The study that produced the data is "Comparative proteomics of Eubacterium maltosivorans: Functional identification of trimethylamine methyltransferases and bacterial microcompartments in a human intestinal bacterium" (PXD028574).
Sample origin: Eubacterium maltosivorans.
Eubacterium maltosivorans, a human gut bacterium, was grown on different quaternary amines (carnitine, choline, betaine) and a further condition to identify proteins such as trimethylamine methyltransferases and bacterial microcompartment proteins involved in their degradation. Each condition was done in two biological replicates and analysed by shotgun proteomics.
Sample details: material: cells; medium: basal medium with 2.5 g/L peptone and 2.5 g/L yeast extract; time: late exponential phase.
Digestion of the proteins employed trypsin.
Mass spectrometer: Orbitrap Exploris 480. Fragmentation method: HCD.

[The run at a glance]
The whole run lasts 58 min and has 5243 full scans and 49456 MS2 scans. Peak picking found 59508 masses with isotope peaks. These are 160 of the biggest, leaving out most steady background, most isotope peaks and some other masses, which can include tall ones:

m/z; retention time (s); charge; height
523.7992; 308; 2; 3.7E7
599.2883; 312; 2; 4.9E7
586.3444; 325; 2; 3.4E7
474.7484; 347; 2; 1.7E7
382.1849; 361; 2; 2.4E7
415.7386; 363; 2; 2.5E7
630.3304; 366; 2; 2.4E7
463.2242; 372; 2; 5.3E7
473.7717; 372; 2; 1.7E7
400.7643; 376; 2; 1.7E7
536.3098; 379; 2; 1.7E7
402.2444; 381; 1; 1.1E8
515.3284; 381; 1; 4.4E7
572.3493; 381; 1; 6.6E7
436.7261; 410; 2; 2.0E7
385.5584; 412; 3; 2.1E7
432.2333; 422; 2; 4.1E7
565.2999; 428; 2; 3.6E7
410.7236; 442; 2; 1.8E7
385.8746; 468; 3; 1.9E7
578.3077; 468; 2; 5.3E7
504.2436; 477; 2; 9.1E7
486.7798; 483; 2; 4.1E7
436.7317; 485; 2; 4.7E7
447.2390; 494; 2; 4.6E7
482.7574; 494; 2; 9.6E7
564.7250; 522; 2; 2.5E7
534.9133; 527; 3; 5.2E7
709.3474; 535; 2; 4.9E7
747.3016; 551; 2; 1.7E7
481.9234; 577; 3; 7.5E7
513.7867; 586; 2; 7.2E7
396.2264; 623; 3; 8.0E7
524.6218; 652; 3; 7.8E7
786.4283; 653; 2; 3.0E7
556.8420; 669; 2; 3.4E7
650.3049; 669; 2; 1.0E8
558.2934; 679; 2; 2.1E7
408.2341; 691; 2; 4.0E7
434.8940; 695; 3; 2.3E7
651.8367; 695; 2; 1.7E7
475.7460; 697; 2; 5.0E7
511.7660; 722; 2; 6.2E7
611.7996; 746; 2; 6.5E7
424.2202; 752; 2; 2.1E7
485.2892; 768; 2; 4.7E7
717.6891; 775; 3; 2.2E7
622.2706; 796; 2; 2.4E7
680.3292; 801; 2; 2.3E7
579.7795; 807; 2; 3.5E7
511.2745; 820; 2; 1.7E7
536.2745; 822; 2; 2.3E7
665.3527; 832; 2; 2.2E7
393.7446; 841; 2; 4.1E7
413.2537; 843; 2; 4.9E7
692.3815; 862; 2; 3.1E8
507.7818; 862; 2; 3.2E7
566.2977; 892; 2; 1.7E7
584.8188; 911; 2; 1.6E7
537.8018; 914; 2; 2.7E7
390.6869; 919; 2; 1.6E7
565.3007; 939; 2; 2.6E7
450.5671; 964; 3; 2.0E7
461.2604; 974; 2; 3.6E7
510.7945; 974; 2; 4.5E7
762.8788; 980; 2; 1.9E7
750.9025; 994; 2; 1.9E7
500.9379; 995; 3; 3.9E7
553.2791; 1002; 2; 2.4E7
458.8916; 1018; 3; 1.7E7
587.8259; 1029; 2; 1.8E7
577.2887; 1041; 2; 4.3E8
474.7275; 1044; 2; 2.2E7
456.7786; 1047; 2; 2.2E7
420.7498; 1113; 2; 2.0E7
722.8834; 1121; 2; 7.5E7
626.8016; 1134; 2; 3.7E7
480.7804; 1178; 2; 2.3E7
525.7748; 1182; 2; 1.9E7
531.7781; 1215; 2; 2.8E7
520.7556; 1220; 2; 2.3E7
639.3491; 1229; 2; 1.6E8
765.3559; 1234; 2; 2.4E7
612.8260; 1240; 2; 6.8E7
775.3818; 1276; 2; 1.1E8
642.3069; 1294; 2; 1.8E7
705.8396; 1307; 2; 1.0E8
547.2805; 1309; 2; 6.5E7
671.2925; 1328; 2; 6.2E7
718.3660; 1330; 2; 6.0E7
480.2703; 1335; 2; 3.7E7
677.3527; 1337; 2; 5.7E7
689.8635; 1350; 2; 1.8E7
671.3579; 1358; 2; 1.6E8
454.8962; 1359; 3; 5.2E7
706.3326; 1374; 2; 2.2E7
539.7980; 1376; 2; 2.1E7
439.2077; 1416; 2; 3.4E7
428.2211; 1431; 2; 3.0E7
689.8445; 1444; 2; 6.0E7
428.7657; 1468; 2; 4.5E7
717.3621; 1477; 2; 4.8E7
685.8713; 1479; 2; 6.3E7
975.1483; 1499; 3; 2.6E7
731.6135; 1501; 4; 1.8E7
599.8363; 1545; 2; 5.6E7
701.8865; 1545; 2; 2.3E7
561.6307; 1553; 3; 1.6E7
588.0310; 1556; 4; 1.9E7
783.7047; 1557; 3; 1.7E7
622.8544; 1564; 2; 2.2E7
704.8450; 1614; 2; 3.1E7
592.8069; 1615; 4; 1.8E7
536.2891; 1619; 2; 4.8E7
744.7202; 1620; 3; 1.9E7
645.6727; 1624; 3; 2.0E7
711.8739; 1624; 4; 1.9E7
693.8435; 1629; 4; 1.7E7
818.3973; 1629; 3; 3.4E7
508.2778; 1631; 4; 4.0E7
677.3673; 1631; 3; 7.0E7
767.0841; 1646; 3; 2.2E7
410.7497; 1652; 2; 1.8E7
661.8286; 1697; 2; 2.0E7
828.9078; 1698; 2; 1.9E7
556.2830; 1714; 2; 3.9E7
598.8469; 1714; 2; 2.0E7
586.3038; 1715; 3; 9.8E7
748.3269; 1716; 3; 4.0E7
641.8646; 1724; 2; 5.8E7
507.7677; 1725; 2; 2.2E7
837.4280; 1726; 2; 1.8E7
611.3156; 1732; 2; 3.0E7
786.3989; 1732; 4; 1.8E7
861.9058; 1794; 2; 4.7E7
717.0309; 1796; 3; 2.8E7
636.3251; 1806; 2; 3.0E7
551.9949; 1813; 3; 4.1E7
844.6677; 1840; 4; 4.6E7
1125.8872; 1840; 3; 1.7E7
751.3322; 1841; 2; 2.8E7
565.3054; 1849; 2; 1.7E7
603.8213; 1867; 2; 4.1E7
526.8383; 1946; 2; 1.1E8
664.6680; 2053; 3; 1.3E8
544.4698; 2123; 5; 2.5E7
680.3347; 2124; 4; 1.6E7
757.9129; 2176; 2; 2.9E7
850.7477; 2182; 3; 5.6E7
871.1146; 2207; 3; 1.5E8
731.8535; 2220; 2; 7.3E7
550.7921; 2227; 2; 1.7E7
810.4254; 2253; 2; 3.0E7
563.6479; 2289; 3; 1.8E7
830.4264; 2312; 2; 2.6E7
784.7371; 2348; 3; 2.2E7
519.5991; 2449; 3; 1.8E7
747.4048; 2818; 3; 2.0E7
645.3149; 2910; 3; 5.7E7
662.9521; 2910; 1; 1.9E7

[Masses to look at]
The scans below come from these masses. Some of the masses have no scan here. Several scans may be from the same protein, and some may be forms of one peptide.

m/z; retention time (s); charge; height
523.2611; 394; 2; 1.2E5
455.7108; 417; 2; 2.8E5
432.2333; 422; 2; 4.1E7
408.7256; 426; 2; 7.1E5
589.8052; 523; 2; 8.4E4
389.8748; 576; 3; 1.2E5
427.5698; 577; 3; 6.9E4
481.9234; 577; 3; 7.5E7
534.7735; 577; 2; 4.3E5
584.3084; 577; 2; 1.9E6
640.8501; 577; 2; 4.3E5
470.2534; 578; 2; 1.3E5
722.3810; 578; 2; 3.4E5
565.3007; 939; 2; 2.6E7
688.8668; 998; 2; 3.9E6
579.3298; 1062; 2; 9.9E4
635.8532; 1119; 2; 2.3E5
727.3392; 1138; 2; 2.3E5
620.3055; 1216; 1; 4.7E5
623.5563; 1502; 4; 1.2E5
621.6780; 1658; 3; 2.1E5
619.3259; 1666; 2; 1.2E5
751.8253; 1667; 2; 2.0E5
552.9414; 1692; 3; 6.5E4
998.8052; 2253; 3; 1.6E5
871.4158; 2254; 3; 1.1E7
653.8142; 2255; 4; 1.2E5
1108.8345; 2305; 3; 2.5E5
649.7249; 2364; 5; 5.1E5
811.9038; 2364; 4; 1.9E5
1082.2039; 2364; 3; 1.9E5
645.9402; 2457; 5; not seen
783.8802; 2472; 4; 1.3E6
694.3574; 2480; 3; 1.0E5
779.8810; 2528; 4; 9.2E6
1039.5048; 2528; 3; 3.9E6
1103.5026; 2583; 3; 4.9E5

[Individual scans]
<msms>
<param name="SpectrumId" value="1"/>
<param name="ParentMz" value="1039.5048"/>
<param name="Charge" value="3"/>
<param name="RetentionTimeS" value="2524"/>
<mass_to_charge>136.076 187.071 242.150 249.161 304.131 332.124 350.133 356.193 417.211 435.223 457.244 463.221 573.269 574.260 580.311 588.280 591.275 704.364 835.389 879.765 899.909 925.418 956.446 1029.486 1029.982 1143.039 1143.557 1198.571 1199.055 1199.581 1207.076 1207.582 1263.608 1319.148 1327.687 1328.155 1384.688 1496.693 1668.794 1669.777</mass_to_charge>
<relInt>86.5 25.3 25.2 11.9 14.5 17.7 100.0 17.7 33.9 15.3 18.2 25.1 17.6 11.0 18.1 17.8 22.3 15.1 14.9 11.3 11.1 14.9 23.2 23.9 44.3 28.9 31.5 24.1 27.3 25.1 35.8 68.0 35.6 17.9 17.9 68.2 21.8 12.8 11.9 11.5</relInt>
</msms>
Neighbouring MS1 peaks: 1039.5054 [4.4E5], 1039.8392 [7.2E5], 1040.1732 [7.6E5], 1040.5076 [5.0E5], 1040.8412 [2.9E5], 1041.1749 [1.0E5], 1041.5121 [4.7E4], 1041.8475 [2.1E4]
Peak identities:
136.08  immonium Y
187.07  b2
242.15  IQ internal
332.12  b3-H2O
350.13  b3
356.19  IQN internal
435.22  a4
457.24  y3
463.22  b4
573.27  b5-H2O
574.26  b5-NH3
588.28  y4
591.28  b5
704.36  b6
925.42  y7
1029.49  y17²⁺
1029.98  y17²⁺ M+1
1143.04  y19²⁺
1198.57  y20-NH3²⁺
1207.08  y20²⁺
1207.58  y20²⁺ M+1
1263.61  y21²⁺
1319.15  y22-NH3²⁺
1496.69  y12
1668.79  y14
Likeliest peptide: EGYIQIQNIFLETAANEKEHAEMFYK [very likely]
Source protein: Rubrerythrin family protein (CPZ25_011190, A0A4P9C8N2)

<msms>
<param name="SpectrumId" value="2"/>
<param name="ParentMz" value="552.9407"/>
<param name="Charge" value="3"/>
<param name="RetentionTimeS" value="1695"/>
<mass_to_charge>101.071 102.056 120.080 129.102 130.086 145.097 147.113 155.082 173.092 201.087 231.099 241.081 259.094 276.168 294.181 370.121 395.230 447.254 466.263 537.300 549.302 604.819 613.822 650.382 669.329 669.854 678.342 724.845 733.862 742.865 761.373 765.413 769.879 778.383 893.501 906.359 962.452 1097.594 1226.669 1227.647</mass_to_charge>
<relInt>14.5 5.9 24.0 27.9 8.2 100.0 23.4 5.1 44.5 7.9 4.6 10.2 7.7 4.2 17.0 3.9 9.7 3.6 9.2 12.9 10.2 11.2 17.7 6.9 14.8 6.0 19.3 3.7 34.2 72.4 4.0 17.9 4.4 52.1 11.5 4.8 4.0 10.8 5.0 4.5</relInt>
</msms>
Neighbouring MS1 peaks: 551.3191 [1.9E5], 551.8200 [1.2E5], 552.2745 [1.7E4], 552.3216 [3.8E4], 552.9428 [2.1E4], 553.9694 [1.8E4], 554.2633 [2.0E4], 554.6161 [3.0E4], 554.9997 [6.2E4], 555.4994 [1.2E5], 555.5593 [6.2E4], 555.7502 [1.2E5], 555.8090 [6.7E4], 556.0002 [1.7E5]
Peak identities:
102.06  immonium E
120.08  immonium F
129.10  y1-H2O
130.09  y1-NH3
145.10  a2
147.11  y1
155.08  b2-H2O
173.09  b2
201.09  AE internal
241.08  EE-H2O internal
259.09  EE internal
276.17  y2-H2O
294.18  y2
395.23  y3
447.25  y8²⁺
466.26  y4
537.30  y5
549.30  y10²⁺
604.82  y11-H2O²⁺
613.82  y11²⁺
650.38  y6
669.33  y12-H2O²⁺
678.34  y12²⁺
733.86  y13-H2O²⁺
742.87  y13²⁺
765.41  y7
769.88  y14-NH3²⁺
778.38  y14²⁺
893.50  y8
1097.59  y10
Likeliest peptide: TAEEEGFKDIAATFK [near certain]
Source protein: Rubrerythrin family protein (CPZ25_011190, A0A4P9C8N2)

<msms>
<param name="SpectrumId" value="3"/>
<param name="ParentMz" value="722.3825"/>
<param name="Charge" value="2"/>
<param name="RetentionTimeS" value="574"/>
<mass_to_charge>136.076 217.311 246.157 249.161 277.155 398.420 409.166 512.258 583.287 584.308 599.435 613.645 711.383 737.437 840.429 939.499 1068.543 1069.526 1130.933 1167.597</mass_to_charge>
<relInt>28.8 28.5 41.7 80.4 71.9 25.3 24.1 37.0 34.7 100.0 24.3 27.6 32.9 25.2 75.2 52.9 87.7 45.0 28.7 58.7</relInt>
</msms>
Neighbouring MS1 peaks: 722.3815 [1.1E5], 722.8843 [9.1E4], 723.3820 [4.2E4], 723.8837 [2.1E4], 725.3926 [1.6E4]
Peak identities:
136.08  immonium Y
246.16  y2
249.16  a2
277.16  b2
512.26  y4
583.29  y5
584.31  y10²⁺
711.38  y6
840.43  y7
939.50  y8
1068.54  y9
1167.60  y10
Likeliest peptide: YIVEVEKAHEAR [near certain]
Source protein: Rubrerythrin family protein (CPZ25_011190, A0A4P9C8N2)

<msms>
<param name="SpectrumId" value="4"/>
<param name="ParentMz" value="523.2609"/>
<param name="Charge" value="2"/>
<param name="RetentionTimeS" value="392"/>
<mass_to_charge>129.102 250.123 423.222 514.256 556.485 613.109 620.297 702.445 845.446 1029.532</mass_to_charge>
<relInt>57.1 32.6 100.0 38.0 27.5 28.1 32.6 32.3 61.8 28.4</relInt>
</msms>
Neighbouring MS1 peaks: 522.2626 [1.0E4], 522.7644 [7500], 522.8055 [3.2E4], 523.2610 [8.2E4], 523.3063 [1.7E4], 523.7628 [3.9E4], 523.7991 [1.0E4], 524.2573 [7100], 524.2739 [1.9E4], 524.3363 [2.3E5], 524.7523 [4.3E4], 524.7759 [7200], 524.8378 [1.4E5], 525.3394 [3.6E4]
Peak identities:
129.10  y1-H2O
250.12  y2
423.22  y8²⁺
514.26  prec-H2O²⁺
620.30  y6
845.45  y8
Likeliest peptide: EAPKVCPACK [very likely]
Source protein: Rubrerythrin family protein (CPZ25_011190, A0A4P9C8N2)

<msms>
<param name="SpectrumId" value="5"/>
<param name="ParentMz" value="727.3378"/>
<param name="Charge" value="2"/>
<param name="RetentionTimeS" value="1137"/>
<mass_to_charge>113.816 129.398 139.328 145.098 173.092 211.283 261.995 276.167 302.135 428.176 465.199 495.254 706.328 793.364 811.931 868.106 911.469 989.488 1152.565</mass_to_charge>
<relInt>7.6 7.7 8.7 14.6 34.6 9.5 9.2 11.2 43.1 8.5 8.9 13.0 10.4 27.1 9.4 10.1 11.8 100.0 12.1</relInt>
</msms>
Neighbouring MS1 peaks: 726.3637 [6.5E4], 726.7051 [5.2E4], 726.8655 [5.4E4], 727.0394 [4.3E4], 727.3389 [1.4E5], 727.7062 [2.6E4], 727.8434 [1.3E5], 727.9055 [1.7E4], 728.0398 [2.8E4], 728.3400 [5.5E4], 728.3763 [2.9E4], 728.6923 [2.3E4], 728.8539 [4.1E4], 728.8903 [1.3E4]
Peak identities:
145.10  a2
173.09  b2
276.17  y2
302.14  b3
465.20  b4
495.25  y9²⁺
706.33  y6
793.36  y7
989.49  y9
1152.57  y10
Likeliest peptide: TAEYPVSLSDDTR [very likely]
Source protein: Rubrerythrin family protein (CPZ25_011190, A0A4P9C8N2)

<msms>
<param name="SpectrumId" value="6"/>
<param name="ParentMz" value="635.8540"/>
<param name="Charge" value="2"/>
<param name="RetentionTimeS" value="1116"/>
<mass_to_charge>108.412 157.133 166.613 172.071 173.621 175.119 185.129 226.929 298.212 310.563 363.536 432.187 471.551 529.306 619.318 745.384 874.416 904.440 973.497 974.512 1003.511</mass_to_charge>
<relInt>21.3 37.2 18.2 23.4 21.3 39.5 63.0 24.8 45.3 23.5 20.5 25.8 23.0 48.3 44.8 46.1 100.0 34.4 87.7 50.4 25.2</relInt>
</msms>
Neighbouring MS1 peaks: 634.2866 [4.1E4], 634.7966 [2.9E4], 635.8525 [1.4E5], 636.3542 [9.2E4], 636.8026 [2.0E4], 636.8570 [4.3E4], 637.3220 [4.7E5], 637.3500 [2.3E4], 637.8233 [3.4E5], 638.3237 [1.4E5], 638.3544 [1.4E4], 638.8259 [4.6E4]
Peak identities:
157.13  a2
175.12  y1
185.13  b2
298.21  b3
529.31  y5
745.38  y7
973.50  y9
Likeliest peptide: IAIVEDTPGVTR [near certain]
Source protein: GTPase Der (der, A0A4P9C473)

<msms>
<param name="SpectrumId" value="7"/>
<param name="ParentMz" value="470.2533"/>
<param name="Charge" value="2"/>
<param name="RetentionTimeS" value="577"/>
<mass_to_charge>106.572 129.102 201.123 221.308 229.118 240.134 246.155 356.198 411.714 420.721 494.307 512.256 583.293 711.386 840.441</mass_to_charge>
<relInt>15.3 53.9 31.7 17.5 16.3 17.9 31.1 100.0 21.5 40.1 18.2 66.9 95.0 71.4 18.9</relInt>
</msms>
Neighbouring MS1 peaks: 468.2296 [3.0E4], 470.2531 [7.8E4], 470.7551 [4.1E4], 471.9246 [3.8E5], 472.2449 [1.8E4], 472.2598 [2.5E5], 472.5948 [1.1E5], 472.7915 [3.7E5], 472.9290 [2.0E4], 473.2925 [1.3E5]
Relative to scan 3, the neutral mass is about 504.26 Da lighter. The two peak together, so the shorter may have broken off the longer in the ion source. Shared peaks include scan 3's y2, y4, y5 and y6.
Peak identities:
201.12  a2
229.12  b2
246.16  y2
356.20  y6²⁺
411.71  y7-H2O²⁺
420.72  y7²⁺
512.26  y4
583.29  y5
711.39  y6
Likeliest peptide: VEKAHEAR [near certain]
Source protein: Rubrerythrin family protein (CPZ25_011190, A0A4P9C8N2)

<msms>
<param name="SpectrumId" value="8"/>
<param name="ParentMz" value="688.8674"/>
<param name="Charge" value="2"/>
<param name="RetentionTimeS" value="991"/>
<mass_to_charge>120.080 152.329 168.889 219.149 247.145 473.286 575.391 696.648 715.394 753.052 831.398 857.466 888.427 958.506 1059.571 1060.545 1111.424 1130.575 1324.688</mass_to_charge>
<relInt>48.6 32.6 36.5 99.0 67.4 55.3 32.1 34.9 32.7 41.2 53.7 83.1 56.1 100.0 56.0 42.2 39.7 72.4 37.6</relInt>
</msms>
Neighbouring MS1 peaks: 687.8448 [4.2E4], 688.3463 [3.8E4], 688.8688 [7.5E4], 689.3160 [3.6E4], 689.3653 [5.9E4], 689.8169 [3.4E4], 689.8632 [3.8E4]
Peak identities: nothing assigned
Likeliest peptide: not identified

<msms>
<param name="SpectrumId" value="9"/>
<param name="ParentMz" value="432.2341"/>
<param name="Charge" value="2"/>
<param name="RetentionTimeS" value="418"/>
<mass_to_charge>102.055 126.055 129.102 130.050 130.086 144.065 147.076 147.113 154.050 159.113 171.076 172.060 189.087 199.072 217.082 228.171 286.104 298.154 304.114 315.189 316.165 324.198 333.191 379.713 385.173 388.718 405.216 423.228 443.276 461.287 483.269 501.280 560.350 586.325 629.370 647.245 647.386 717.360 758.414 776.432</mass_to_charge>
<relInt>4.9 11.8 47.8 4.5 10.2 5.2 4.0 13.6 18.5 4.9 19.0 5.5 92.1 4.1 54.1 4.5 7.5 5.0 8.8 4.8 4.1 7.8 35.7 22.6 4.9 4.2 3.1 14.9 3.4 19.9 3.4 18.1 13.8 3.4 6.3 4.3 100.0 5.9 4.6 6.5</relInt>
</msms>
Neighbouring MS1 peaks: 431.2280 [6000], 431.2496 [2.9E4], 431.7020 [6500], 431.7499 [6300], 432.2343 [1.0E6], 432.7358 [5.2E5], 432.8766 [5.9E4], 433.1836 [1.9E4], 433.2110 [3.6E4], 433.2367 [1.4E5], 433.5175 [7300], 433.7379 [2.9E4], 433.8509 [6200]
Peak identities:
102.06  immonium E
129.10  y1-H2O
130.09  y1-NH3
147.11  y1
189.09  a2
199.07  b2-H2O
217.08  b2
228.17  VK internal
286.10  b3-H2O
304.11  b3
315.19  y5-H2O²⁺
316.17  y2-NH3
324.20  y5²⁺
333.19  y2
379.71  y6-H2O²⁺
385.17  b4-H2O
388.72  y6²⁺
423.23  prec-H2O²⁺
443.28  y3-H2O
461.29  y3
501.28  SVKW internal
560.35  y4
629.37  y5-H2O
647.39  y5
717.36  b6
758.41  y6-H2O
776.43  y6
Likeliest peptide: SESVKWK [near certain]
Source protein: Rubrerythrin family protein (CPZ25_011190, A0A4P9C8N2)

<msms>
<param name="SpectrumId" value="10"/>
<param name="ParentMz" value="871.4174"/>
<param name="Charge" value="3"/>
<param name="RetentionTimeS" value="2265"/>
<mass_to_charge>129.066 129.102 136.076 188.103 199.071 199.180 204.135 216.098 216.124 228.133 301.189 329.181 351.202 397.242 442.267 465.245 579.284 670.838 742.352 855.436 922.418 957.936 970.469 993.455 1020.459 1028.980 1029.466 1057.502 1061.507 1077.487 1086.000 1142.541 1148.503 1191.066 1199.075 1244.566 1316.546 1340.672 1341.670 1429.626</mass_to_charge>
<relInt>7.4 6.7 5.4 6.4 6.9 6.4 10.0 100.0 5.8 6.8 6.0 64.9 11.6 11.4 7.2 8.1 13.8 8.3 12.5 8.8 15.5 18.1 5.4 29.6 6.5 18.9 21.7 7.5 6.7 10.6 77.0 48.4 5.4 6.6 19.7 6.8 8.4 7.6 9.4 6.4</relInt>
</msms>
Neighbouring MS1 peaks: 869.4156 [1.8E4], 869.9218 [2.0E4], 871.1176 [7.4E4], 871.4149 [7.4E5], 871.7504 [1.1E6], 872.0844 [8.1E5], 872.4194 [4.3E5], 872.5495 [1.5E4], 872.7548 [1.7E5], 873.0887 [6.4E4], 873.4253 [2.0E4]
Peak identities:
129.07  AG internal
129.10  y1-H2O
136.08  immonium Y
188.10  a2
199.07  b2-NH3
204.14  y2
216.10  b2
228.13  NL internal
301.19  a3
329.18  b3
351.20  y3
442.27  b4
465.25  y4
579.28  y5
742.35  y6
855.44  y7
922.42  y15²⁺
957.94  y16²⁺
970.47  y8
993.46  y17²⁺
1020.46  y18-NH3²⁺
1028.98  y18²⁺
1057.50  y9
1077.49  y19-NH3²⁺
1086.00  y19²⁺
1142.54  y20²⁺
1199.08  y21²⁺
Likeliest peptide: TNLINAAAGEREEWSDLYNNFGK [near certain]
Source protein: Rubrerythrin family protein (CPZ25_011190, A0A4P9C8N2)

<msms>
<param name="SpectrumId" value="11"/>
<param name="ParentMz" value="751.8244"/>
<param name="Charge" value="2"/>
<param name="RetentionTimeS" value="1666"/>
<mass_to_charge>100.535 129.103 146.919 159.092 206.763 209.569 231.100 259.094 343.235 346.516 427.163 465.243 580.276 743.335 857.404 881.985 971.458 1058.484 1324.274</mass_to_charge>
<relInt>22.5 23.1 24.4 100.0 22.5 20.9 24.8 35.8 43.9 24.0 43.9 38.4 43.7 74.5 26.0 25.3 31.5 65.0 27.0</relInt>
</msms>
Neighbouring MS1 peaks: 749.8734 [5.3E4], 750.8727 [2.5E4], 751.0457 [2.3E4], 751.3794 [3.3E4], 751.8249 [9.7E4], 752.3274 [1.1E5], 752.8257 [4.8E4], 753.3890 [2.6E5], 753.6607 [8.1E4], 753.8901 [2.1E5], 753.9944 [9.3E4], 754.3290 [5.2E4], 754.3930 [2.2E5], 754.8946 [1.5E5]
Peak identities:
129.10  y1-H2O
159.09  immonium W
231.10  a2
259.09  b2
427.16  b3-H2O
465.24  y4
580.28  y5
743.34  y6
971.46  y8
1058.48  y9
Likeliest peptide: EEWSDLYN[Deamidated]NFGK [very likely] or EEWSDLYNN[Deamidated]FGK [long shot]
The doubt is over which residue is modified.
Source protein: Rubrerythrin family protein (CPZ25_011190, A0A4P9C8N2)

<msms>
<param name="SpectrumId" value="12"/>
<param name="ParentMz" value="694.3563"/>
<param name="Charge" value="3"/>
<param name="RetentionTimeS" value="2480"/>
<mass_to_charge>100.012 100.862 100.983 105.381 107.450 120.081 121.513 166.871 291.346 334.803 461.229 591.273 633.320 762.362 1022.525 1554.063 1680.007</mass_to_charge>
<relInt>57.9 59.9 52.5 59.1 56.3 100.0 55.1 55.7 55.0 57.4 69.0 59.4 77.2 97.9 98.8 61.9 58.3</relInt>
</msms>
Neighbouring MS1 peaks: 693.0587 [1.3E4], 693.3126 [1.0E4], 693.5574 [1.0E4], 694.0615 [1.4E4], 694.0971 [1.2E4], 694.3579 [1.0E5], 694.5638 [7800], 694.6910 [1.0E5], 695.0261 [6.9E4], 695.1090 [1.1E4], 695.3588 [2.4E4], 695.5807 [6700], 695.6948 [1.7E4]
Peak identities:
120.08  immonium F
461.23  y4
591.27  b5
633.32  y6
762.36  y7
1022.53  y9
Likeliest peptide: EGYIQIQNIFLETAANEK [very likely]
Source protein: Rubrerythrin family protein (CPZ25_011190, A0A4P9C8N2)

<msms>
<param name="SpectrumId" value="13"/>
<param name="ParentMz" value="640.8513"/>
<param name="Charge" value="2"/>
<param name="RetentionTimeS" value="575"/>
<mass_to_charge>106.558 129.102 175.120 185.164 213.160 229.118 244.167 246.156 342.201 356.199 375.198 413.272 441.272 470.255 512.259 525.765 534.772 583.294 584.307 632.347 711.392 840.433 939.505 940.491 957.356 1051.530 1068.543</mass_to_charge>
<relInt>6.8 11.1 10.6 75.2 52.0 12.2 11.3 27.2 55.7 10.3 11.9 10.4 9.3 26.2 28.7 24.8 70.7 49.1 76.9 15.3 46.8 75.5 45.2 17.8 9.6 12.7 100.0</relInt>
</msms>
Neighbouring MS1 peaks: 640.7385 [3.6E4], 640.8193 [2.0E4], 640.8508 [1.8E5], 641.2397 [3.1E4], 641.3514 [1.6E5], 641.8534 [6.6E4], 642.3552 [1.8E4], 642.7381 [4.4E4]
Relative to scan 3, the neutral mass is about 163.06 Da lighter. The two peak together, so the shorter may have broken off the longer in the ion source. Recurring here: that scan's y2, y4, y5, y6, y7, y8, y9 and y10²⁺.
Peak identities:
175.12  y1
185.16  a2
213.16  b2
229.12  VE internal
246.16  y2
342.20  b3
356.20  y6²⁺
375.20  y3
441.27  b4
470.26  y8²⁺
512.26  y4
525.77  y9-H2O²⁺
534.77  y9²⁺
583.29  y5
584.31  y10²⁺
632.35  prec-NH3²⁺
711.39  y6
840.43  y7
939.51  y8
1051.53  y9-NH3
1068.54  y9
Likeliest peptide: IVEVEKAHEAR [near certain]
Source protein: Rubrerythrin family protein (CPZ25_011190, A0A4P9C8N2)

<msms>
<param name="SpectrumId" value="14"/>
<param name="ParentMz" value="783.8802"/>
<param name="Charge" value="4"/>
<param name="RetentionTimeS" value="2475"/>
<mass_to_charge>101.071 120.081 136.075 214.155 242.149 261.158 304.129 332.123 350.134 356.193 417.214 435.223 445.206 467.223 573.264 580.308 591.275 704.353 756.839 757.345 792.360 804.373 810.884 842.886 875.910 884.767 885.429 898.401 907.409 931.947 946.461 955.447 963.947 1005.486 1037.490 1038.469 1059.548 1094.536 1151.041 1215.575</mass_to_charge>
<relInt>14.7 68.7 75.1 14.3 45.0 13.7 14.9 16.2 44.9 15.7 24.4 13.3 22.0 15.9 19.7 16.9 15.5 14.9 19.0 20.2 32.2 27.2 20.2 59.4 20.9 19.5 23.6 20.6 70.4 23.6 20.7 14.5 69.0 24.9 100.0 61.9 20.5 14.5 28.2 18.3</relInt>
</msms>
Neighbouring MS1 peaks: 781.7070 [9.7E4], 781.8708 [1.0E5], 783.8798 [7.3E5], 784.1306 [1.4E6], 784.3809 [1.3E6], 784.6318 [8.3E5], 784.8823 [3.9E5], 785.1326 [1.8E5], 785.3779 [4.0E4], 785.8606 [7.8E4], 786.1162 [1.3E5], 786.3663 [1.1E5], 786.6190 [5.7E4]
Compared with scan 1, the neutral mass is about 16.00 Da heavier. The peaks in common include that scan's b3, b5 and b6. Moved by the same mass, divided by the ion's charge: that scan's y17²⁺ to 1037.49, y19²⁺ to 1151.04.
Peak identities:
101.07  immonium Q
120.08  immonium F
136.08  immonium Y
214.16  IQ-CO internal
242.15  IQ internal
261.16  IF internal
332.12  b3-H2O
350.13  b3
356.19  IQN internal
445.21  b4-H2O
573.26  b5-H2O
591.28  b5
704.35  b6
756.84  y12²⁺
757.35  y12²⁺ M+1
792.36  y13²⁺
804.37  y6
810.88  y14-CH4SO²⁺
842.89  y14²⁺
898.40  y15-H2O²⁺
907.41  y15²⁺
931.95  y16-CH4SO²⁺
946.46  b8
955.45  y16-NH3²⁺
963.95  y16²⁺
1005.49  y17-CH4SO²⁺
1037.49  y17²⁺
1059.55  b9
1151.04  y19²⁺
Likeliest peptide: EGYIQIQNIFLETAANEKEHAEM[Oxidation]FYK [very likely]
Source protein: Rubrerythrin family protein (CPZ25_011190, A0A4P9C8N2)

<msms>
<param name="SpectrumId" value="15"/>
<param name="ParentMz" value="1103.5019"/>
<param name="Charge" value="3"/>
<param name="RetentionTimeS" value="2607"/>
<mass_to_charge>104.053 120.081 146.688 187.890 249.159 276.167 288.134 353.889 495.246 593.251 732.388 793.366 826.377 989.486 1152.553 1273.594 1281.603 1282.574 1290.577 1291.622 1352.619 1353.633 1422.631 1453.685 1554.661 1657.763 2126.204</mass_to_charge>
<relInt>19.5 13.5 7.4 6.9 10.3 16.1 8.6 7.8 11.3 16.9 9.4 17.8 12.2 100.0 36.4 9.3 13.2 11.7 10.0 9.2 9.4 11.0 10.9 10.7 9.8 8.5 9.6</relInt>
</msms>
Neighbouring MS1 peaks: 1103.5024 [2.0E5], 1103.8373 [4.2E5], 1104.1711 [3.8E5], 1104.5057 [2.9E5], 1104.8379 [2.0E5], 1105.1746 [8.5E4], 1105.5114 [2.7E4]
Compared with scan 5, this peptide measures about 1854.82 Da heavier. Shared peaks include scan 5's y2, y7, y9, y9²⁺ and y10.
Peak identities:
104.05  immonium M
120.08  immonium F
249.16  a2
276.17  y2
288.13  MVG internal
495.25  y9²⁺
593.25  y5
793.37  y7
989.49  y9
1152.55  y10
1281.60  y11
1290.58  b12
1352.62  y12
1353.63  y12 M+1
1453.69  y13
1657.76  y15
Likeliest peptide: YIVENEGLDGEAMMVGFTAEYPVSLSDDTR [very likely]
Source protein: Rubrerythrin family protein (CPZ25_011190, A0A4P9C8N2)

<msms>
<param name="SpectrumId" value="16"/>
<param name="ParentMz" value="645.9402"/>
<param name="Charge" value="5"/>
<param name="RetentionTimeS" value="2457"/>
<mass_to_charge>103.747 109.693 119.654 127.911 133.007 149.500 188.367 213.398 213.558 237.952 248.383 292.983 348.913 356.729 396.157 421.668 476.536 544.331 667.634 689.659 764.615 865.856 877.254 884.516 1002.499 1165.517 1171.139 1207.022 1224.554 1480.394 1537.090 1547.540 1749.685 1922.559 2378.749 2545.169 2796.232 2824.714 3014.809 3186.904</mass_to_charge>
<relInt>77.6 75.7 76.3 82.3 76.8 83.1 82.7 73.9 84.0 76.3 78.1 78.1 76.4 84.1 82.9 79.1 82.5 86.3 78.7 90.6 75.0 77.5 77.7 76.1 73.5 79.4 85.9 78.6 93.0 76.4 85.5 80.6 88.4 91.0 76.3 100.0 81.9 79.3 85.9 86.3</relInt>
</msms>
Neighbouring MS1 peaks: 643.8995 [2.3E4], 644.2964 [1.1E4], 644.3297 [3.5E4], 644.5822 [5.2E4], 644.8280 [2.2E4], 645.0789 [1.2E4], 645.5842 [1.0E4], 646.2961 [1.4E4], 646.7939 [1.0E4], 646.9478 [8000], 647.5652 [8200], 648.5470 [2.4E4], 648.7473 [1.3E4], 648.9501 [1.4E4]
Peak identities: nothing assigned
Likeliest peptide: unassigned

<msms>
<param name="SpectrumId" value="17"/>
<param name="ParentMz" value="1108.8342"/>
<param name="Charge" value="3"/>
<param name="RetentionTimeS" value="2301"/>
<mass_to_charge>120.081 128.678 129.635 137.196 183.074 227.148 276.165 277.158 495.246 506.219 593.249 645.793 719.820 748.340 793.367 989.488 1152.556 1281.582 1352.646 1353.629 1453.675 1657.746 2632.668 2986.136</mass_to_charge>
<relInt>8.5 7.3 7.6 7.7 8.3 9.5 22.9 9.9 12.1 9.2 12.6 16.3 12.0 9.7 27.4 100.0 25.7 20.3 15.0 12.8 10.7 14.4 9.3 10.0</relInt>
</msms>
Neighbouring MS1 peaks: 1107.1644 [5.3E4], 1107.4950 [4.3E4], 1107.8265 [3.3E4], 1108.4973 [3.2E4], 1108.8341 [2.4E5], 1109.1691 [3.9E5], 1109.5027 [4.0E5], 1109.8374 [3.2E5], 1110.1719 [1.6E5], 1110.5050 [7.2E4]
Peak identities:
120.08  immonium F
276.17  y2
277.16  b2
495.25  y9²⁺
506.22  y4
593.25  y5
748.34  b6
793.37  y7
989.49  y9
1152.56  y10
1281.58  y11
1352.65  y12
1453.68  y13
1657.75  y15
Likeliest peptide: YIVENEGLDGEAMM[Oxidation]VGFTAEYPVSLSDDTR [toss-up] or YIVENEGLDGEAM[Oxidation]MVGFTAEYPVSLSDDTR [toss-up]
The doubt is over which residue is modified.
Source protein: Rubrerythrin family protein (CPZ25_011190, A0A4P9C8N2)

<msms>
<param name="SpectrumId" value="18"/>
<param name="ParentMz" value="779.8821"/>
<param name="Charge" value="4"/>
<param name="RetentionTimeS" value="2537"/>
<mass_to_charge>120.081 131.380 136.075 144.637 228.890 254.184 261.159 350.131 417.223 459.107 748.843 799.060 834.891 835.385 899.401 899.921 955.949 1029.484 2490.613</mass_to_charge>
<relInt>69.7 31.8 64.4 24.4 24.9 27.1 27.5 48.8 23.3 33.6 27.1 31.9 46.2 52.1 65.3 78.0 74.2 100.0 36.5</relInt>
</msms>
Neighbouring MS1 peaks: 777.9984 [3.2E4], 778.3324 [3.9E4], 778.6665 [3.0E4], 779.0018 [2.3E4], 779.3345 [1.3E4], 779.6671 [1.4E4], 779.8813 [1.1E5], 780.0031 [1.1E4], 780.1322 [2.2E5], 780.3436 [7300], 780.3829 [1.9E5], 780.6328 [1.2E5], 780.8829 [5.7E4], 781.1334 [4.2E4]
Relative to scan 14, the neutral mass is about 15.99 Da lighter. Recurring here: scan 14's b3. Shifted by that mass, divided by the ion's charge: that scan's y12²⁺ to 748.84, y14²⁺ to 834.89, y15²⁺ to 899.40, y16²⁺ to 955.95, y17²⁺ to 1029.48.
Peak identities:
120.08  immonium F
136.08  immonium Y
261.16  IF internal
350.13  b3
748.84  y12²⁺
834.89  y14²⁺
835.39  y14²⁺ M+1
899.40  y15²⁺
955.95  y16²⁺
1029.48  y17²⁺
Likeliest peptide: EGYIQIQNIFLETAANEKEHAEMFYK [toss-up]
Source protein: Rubrerythrin family protein (CPZ25_011190, A0A4P9C8N2), if the peptide is right

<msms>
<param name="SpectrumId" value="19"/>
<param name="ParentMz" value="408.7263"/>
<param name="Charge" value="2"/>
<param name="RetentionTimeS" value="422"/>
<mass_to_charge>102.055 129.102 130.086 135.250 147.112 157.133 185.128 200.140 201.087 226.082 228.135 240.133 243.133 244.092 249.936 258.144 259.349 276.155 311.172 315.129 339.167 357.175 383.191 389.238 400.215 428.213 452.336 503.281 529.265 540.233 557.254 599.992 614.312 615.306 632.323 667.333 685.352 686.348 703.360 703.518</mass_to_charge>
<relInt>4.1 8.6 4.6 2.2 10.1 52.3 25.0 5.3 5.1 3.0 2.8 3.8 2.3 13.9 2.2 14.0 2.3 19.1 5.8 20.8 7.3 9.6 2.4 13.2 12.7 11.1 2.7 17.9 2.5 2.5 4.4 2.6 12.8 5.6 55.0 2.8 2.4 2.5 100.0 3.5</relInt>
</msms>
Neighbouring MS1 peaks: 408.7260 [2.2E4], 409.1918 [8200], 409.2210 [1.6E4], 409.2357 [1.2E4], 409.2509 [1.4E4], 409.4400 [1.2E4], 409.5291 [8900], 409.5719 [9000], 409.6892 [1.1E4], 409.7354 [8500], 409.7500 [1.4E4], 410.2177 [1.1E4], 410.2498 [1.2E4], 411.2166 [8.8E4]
Peak identities:
102.06  immonium E
129.10  y1-H2O
130.09  y1-NH3
147.11  y1
157.13  a2
185.13  b2
200.14  NI-CO internal
201.09  AE internal
226.08  EN-H2O internal
228.14  NI internal
243.13  IE internal
244.09  EN internal
258.14  y2-H2O
276.16  y2
315.13  AEN internal
339.17  ENI-H2O internal
357.18  ENI internal
389.24  y3
400.22  prec-NH3²⁺
428.21  b4
503.28  y4
614.31  y5-H2O
632.32  y5
685.35  y6-H2O
703.36  y6
Likeliest peptide: LAENIEK [very likely]
Source protein: Rubrerythrin family protein (CPZ25_011190, A0A4P9C8N2)

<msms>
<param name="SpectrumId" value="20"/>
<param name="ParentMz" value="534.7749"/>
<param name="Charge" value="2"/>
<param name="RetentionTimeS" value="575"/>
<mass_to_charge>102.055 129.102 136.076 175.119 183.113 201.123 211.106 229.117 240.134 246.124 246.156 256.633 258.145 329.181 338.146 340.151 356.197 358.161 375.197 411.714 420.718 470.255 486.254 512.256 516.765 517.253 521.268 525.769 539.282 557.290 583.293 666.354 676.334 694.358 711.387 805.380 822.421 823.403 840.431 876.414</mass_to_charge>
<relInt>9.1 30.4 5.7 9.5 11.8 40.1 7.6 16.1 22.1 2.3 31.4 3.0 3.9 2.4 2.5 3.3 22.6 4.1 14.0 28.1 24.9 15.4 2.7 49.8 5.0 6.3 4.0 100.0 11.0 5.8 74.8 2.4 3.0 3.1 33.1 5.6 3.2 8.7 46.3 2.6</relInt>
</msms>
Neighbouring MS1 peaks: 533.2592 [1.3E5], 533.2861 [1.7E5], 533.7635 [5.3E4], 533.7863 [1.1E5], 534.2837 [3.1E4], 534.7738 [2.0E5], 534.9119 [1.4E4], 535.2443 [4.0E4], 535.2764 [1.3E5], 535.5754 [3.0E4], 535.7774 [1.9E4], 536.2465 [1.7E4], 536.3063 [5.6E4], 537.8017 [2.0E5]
Relative to scan 7, this peptide measures about 129.04 Da heavier. The two peak together, so the shorter may have broken off the longer in the ion source. The peaks in common include scan 7's y2, y4, y5, y6, y6²⁺ and y7²⁺. Moved by the same mass: scan 7's b2 to 358.16 (b3 here).
Peak identities:
102.06  a1
175.12  y1
201.12  a2
211.11  b2-H2O
229.12  b2
240.13  EK-H2O internal
246.16  y2
256.63  y4²⁺
258.15  EK internal
329.18  EKA internal
338.15  AHE internal
340.15  b3-H2O
356.20  y6²⁺
358.16  b3
375.20  y3
411.71  y7-H2O²⁺
420.72  y7²⁺
470.26  y8²⁺
486.25  b4
512.26  y4
525.77  prec-H2O²⁺
539.28  b5-H2O
557.29  b5
583.29  y5
666.35  a6
676.33  b6-H2O
694.36  b6
711.39  y6
805.38  b7-H2O
822.42  y7-H2O
840.43  y7
876.41  b8-H2O
Likeliest peptide: EVEKAHEAR [near certain]
Source protein: Rubrerythrin family protein (CPZ25_011190, A0A4P9C8N2)

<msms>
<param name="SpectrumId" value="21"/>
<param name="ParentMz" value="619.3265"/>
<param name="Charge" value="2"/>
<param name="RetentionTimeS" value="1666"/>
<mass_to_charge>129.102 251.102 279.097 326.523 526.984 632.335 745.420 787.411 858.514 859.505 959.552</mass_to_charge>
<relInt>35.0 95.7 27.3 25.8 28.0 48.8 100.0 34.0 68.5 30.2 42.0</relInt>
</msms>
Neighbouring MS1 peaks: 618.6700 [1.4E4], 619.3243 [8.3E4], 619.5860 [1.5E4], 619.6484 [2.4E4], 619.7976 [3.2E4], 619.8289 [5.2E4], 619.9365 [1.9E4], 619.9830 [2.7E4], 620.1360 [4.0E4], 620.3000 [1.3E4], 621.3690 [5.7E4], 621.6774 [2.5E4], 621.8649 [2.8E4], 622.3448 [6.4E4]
Peak identities:
251.10  a2
279.10  b2
632.34  y6
745.42  y7
959.55  y9
Likeliest peptide: DYTLIDTAGLR [very likely]
Source protein: GTPase Der (der, A0A4P9C473)

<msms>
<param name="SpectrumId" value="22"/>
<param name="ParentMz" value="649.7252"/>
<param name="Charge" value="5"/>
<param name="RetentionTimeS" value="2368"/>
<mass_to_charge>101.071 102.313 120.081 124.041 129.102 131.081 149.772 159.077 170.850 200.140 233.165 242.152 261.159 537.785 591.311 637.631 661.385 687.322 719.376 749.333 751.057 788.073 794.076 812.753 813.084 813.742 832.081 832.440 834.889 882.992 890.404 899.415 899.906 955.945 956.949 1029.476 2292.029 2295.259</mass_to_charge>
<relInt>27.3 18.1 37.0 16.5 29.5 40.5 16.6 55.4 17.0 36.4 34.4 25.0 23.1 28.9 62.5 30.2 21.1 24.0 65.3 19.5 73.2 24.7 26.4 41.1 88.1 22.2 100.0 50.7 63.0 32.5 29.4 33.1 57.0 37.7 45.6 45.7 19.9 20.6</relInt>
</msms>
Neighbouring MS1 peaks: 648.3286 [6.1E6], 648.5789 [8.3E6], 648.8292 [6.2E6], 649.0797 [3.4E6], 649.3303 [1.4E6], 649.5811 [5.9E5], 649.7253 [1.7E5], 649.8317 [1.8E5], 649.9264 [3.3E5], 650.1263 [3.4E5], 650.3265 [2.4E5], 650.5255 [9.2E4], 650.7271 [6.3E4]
Relative to scan 1, the neutral mass is about 128.10 Da heavier. The peaks in common include scan 1's y17²⁺. Moved by the same mass: that scan's b4 to 591.31 (b5 here), b5 to 719.38 (b6 here).
Peak identities:
101.07  immonium Q
120.08  immonium F
129.10  y1-H2O
537.79  b9²⁺
591.31  b5
637.63  y16³⁺
719.38  b6
832.44  b7
834.89  y14²⁺
890.40  y15-H2O²⁺
899.42  y15²⁺
955.95  y16²⁺
1029.48  y17²⁺
Likeliest peptide: KEGYIQIQNIFLETAANEKEHAEMFYK [very likely]
Source protein: Rubrerythrin family protein (CPZ25_011190, A0A4P9C8N2)

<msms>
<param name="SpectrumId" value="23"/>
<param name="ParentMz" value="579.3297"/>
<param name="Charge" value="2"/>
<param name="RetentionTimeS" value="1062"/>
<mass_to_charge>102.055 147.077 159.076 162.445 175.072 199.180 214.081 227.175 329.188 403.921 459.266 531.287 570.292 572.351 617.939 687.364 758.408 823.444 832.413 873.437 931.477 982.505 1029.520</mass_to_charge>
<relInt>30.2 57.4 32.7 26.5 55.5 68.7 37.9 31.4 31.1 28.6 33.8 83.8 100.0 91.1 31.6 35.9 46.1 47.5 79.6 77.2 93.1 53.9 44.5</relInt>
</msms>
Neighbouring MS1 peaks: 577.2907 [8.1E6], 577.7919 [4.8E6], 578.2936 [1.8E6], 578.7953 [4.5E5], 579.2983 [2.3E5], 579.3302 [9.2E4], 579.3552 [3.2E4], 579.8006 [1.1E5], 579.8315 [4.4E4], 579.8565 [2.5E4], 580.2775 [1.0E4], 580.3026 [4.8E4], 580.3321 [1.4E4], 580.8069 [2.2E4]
Peak identities:
199.18  a2
227.18  b2
531.29  y5
832.41  y8
931.48  y9
Likeliest peptide: LIVSDVPGTTR [very likely]
Source protein: GTPase Der (der, A0A4P9C473)

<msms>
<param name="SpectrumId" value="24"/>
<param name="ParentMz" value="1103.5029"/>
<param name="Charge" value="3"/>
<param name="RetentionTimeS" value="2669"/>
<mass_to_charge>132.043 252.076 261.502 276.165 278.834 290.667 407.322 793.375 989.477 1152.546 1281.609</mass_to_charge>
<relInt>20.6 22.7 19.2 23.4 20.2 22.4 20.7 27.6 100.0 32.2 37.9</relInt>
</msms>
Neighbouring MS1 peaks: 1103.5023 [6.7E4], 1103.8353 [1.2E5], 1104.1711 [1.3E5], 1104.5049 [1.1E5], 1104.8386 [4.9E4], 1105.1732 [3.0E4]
Same precursor as scan 15. Recurring here: scan 15's y2, y7, y9, y10 and y11.
Peak identities:
276.17  y2
793.38  y7
989.48  y9
1152.55  y10
1281.61  y11
Likeliest peptide: YIVENEGLDGEAMMVGFTAEYPVSLSDDTR [toss-up]
Source protein: Rubrerythrin family protein (CPZ25_011190, A0A4P9C8N2), if the peptide is right

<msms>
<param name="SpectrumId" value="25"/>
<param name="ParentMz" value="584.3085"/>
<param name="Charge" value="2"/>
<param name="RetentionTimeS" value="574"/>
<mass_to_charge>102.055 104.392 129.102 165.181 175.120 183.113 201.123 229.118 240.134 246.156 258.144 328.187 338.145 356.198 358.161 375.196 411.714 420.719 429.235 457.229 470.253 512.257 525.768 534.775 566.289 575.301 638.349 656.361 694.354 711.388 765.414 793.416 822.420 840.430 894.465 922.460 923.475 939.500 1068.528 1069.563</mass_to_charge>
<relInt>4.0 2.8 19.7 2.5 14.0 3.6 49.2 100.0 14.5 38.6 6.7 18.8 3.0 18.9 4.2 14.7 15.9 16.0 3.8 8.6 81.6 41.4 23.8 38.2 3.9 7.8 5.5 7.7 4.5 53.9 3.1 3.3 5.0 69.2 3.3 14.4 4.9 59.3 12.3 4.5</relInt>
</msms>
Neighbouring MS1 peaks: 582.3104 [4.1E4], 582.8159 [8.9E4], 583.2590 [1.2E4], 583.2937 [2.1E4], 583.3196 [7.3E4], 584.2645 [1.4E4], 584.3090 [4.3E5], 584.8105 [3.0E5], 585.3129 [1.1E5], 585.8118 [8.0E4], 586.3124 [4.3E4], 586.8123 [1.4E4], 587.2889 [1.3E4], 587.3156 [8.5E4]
Relative to scan 20, this peptide measures about 99.07 Da heavier. The two peak together, so the shorter may have broken off the longer in the ion source. Shared peaks include that scan's y2, y3, y4, y6, y6²⁺, y7, y7²⁺ and y8²⁺. Shifted by that mass: that scan's b2 to 328.19 (b3 here), b3 to 457.23 (b4 here), b5 to 656.36 (b6 here), b6 to 793.42 (b7 here).
Peak identities:
102.06  immonium E
175.12  y1
201.12  a2
229.12  b2
240.13  EK-H2O internal
246.16  y2
258.14  EK internal
328.19  b3
338.15  AHE internal
356.20  y6²⁺
358.16  EVE internal
375.20  y3
411.71  y7-H2O²⁺
420.72  y7²⁺
429.24  a4
457.23  b4
470.25  y8²⁺
512.26  y4
525.77  y9-H2O²⁺
534.78  y9²⁺
575.30  prec-H2O²⁺
638.35  b6-H2O
656.36  b6
711.39  y6
793.42  b7
822.42  y7-H2O
840.43  y7
894.47  a8
922.46  b8
939.50  y8
Likeliest peptide: VEVEKAHEAR [near certain]
Source protein: Rubrerythrin family protein (CPZ25_011190, A0A4P9C8N2)

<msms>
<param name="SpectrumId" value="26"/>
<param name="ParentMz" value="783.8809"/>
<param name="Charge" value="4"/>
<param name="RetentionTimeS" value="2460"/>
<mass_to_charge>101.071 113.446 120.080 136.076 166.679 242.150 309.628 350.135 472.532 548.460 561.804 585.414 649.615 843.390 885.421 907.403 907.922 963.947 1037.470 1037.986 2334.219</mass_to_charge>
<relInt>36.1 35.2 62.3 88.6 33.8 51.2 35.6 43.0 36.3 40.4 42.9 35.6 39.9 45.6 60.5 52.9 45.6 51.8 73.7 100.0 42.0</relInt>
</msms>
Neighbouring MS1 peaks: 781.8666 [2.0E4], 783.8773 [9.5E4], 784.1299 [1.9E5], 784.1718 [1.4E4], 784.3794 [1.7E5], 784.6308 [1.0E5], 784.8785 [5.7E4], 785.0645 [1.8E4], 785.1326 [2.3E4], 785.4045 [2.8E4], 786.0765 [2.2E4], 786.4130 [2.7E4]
The same precursor as scan 14 and at about the same time. Shared peaks include scan 14's b3, y15²⁺, y16²⁺ and y17²⁺.
Peak identities:
101.07  immonium Q
120.08  immonium F
136.08  immonium Y
350.14  b3
907.40  y15²⁺
963.95  y16²⁺
1037.47  y17²⁺
Likeliest peptide: EGYIQIQNIFLETAANEKEHAEM[Oxidation]FYK [toss-up]
Source protein: Rubrerythrin family protein (CPZ25_011190, A0A4P9C8N2), if the peptide is right

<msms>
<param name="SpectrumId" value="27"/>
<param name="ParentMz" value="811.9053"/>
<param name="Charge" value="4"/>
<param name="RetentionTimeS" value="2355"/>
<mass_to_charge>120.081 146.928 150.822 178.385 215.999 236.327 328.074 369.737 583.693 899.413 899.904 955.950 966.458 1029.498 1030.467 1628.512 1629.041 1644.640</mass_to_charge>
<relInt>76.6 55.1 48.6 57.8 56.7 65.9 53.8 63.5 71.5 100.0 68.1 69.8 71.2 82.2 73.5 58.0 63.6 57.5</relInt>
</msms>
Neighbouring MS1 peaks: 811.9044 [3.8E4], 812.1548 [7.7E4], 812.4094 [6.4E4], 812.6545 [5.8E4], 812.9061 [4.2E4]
The same neutral mass as scan 22, in a different charge state and at about the same time. Shared peaks include scan 22's y15²⁺, y16²⁺ and y17²⁺.
Peak identities:
120.08  immonium F
899.41  y15²⁺
955.95  y16²⁺
1029.50  y17²⁺
Likeliest peptide: KEGYIQIQNIFLETAANEKEHAEMFYK [toss-up]
Source protein: Rubrerythrin family protein (CPZ25_011190, A0A4P9C8N2), if the peptide is right

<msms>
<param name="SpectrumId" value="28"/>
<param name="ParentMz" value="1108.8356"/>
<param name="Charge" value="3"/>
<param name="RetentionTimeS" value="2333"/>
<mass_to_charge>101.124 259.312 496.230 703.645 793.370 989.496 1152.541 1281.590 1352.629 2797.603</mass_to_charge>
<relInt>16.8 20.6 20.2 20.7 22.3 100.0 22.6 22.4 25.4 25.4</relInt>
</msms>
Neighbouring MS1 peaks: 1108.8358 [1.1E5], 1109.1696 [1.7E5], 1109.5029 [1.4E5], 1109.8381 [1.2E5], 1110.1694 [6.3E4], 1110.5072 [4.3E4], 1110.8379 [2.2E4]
Peak identities:
793.37  y7
989.50  y9
1152.54  y10
1281.59  y11
1352.63  y12
Likeliest peptide: YIVENEGLDGEAMM[Oxidation]VGFTAEYPVSLSDDTR [long shot] or YIVENEGLDGEAM[Oxidation]MVGFTAEYPVSLSDDTR [long shot]
The doubt is over which residue is modified.
Source protein: Rubrerythrin family protein (CPZ25_011190, A0A4P9C8N2), if the peptide is right

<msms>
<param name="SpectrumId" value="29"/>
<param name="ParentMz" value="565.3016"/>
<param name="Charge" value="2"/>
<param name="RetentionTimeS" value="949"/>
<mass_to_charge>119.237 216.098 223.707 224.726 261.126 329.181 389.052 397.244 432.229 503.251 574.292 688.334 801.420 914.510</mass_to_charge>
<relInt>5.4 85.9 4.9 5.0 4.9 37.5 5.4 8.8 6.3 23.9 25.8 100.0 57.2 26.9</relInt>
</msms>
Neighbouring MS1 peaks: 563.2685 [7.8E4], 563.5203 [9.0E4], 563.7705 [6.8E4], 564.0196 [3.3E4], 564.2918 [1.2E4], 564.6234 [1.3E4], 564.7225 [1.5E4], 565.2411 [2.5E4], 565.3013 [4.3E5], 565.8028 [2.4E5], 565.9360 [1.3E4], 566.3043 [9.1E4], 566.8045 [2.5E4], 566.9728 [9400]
Peak identities:
216.10  b2
329.18  b3
503.25  y5
574.29  y6
688.33  y7
801.42  y8
914.51  y9
Likeliest peptide: TNLINAAAGER [near certain]
Source protein: Rubrerythrin family protein (CPZ25_011190, A0A4P9C8N2)

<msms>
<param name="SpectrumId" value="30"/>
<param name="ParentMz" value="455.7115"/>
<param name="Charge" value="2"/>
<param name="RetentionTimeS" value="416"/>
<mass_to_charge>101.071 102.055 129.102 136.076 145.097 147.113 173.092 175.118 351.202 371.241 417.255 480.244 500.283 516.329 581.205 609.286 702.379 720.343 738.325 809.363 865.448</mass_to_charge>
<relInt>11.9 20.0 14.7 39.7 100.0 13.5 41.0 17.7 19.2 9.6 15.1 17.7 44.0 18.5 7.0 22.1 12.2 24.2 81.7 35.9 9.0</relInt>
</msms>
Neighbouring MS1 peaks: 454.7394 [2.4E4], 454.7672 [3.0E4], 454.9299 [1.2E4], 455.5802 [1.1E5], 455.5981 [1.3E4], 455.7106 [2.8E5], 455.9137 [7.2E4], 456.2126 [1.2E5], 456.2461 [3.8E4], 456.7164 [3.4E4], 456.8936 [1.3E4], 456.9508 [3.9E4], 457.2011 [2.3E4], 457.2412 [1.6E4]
Compared with scan 2, the neutral mass is about 746.39 Da lighter. Shared peaks include scan 2's b2 and y1. Moved by the same mass: scan 2's y10 to 351.20 (y3 here).
Peak identities:
102.06  immonium E
129.10  y1-H2O
145.10  a2
147.11  y1
173.09  b2
351.20  y3
480.24  y4
609.29  y5
738.33  y6
809.36  y7
Likeliest peptide: TAEEEGFK [near certain]
Source protein: Rubrerythrin family protein (CPZ25_011190, A0A4P9C8N2)

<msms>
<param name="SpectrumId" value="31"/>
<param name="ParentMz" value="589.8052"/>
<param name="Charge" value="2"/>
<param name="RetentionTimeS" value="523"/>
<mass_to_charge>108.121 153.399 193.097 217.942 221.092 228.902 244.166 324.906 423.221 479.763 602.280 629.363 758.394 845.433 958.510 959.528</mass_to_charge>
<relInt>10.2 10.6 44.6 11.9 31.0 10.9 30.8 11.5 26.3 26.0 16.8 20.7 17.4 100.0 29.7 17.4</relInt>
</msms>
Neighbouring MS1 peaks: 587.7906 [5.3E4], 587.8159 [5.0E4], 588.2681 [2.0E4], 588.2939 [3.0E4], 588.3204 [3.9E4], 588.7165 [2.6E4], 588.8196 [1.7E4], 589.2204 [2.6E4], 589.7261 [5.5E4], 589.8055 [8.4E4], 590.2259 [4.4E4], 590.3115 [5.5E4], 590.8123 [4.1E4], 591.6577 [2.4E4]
Peak identities:
193.10  a2
221.09  b2
244.17  y2
423.22  y8²⁺
479.76  y9²⁺
629.36  y6
758.39  y7
845.43  y8
958.51  y9
Likeliest peptide: GYISEGKEAPK [near certain]
Source protein: Rubrerythrin family protein (CPZ25_011190, A0A4P9C8N2)

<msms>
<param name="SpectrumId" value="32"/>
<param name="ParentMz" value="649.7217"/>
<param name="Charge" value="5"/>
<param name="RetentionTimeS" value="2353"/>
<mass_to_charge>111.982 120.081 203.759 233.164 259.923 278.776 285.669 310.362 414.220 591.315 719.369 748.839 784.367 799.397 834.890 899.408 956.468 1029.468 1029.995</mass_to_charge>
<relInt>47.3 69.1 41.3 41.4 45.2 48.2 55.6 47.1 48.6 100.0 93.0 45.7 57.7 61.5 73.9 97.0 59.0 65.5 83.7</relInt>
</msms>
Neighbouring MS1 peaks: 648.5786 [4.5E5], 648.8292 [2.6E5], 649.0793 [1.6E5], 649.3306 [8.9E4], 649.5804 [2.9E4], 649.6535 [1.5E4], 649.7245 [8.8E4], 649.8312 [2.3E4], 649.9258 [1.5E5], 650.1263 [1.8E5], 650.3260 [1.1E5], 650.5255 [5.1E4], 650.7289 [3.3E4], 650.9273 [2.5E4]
Same precursor as scan 22 and at about the same time. The peaks in common include that scan's b5, b6, y14²⁺, y15²⁺ and y17²⁺.
Peak identities:
120.08  immonium F
591.32  b5
719.37  b6
748.84  y12²⁺
784.37  y13²⁺
834.89  y14²⁺
899.41  y15²⁺
1029.47  y17²⁺
Likeliest peptide: KEGYIQIQNIFLETAANEKEHAEMFYK [very likely]
Source protein: Rubrerythrin family protein (CPZ25_011190, A0A4P9C8N2)

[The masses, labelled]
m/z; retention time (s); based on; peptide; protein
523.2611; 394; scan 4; EAPKVCPACK; Rubrerythrin family protein (A0A4P9C8N2)
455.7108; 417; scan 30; TAEEEGFK; Rubrerythrin family protein (A0A4P9C8N2)
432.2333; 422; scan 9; SESVKWK; Rubrerythrin family protein (A0A4P9C8N2)
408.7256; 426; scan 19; LAENIEK; Rubrerythrin family protein (A0A4P9C8N2)
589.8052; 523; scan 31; GYISEGKEAPK; Rubrerythrin family protein (A0A4P9C8N2)
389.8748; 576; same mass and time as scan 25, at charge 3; VEVEKAHEAR; Rubrerythrin family protein (A0A4P9C8N2)
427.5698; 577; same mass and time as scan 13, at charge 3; IVEVEKAHEAR; Rubrerythrin family protein (A0A4P9C8N2)
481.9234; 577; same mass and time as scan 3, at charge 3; YIVEVEKAHEAR; Rubrerythrin family protein (A0A4P9C8N2)
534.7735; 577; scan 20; EVEKAHEAR; Rubrerythrin family protein (A0A4P9C8N2)
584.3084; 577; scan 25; VEVEKAHEAR; Rubrerythrin family protein (A0A4P9C8N2)
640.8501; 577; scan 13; IVEVEKAHEAR; Rubrerythrin family protein (A0A4P9C8N2)
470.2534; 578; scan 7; VEKAHEAR; Rubrerythrin family protein (A0A4P9C8N2)
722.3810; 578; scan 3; YIVEVEKAHEAR; Rubrerythrin family protein (A0A4P9C8N2)
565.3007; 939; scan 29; TNLINAAAGER; Rubrerythrin family protein (A0A4P9C8N2)
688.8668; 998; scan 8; unknown; -
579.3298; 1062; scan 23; LIVSDVPGTTR; der
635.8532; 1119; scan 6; IAIVEDTPGVTR; der
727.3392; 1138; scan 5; TAEYPVSLSDDTR; Rubrerythrin family protein (A0A4P9C8N2)
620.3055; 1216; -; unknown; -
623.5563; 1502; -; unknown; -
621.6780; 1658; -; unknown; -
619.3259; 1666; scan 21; DYTLIDTAGLR; der
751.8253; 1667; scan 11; EEWSDLYN[Deamidated]NFGK (site uncertain); Rubrerythrin family protein (A0A4P9C8N2)
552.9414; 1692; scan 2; TAEEEGFKDIAATFK; Rubrerythrin family protein (A0A4P9C8N2)
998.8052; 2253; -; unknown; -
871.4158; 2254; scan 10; TNLINAAAGEREEWSDLYNNFGK; Rubrerythrin family protein (A0A4P9C8N2)
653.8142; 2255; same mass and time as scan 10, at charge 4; TNLINAAAGEREEWSDLYNNFGK; Rubrerythrin family protein (A0A4P9C8N2)
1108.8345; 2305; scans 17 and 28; YIVENEGLDGEAMM[Oxidation]VGFTAEYPVSLSDDTR (site uncertain); Rubrerythrin family protein (A0A4P9C8N2)
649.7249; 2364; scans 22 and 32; KEGYIQIQNIFLETAANEKEHAEMFYK; Rubrerythrin family protein (A0A4P9C8N2)
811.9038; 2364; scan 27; KEGYIQIQNIFLETAANEKEHAEMFYK (uncertain); Rubrerythrin family protein (A0A4P9C8N2), if the peptide is right
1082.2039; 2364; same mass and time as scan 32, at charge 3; KEGYIQIQNIFLETAANEKEHAEMFYK; Rubrerythrin family protein (A0A4P9C8N2)
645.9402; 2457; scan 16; unknown; -
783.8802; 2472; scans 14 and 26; EGYIQIQNIFLETAANEKEHAEM[Oxidation]FYK; Rubrerythrin family protein (A0A4P9C8N2)
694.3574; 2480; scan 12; EGYIQIQNIFLETAANEK; Rubrerythrin family protein (A0A4P9C8N2)
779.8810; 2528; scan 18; EGYIQIQNIFLETAANEKEHAEMFYK (uncertain); Rubrerythrin family protein (A0A4P9C8N2), if the peptide is right
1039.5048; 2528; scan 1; EGYIQIQNIFLETAANEKEHAEMFYK; Rubrerythrin family protein (A0A4P9C8N2)
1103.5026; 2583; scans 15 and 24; YIVENEGLDGEAMMVGFTAEYPVSLSDDTR; Rubrerythrin family protein (A0A4P9C8N2)

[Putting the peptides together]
- Scans 1, 2, 3, 4, 5, 7, 9, 10, 11, 12, 13, 14, 15, 17, 19, 20, 22, 25, 29, 30, 31 and 32: 19 peptides of Rubrerythrin family protein (CPZ25_011190, A0A4P9C8N2). These scans cover residues 36-142, 146-152, 159-165 and 170-186 of its 199 residues. Scans 18, 24, 26, 27 and 28 may belong here too.
- Scans 6, 21 and 23: 3 peptides of GTPase Der (der, A0A4P9C473). These scans cover residues 28-39, 203-213 and 226-236 of its 439 residues.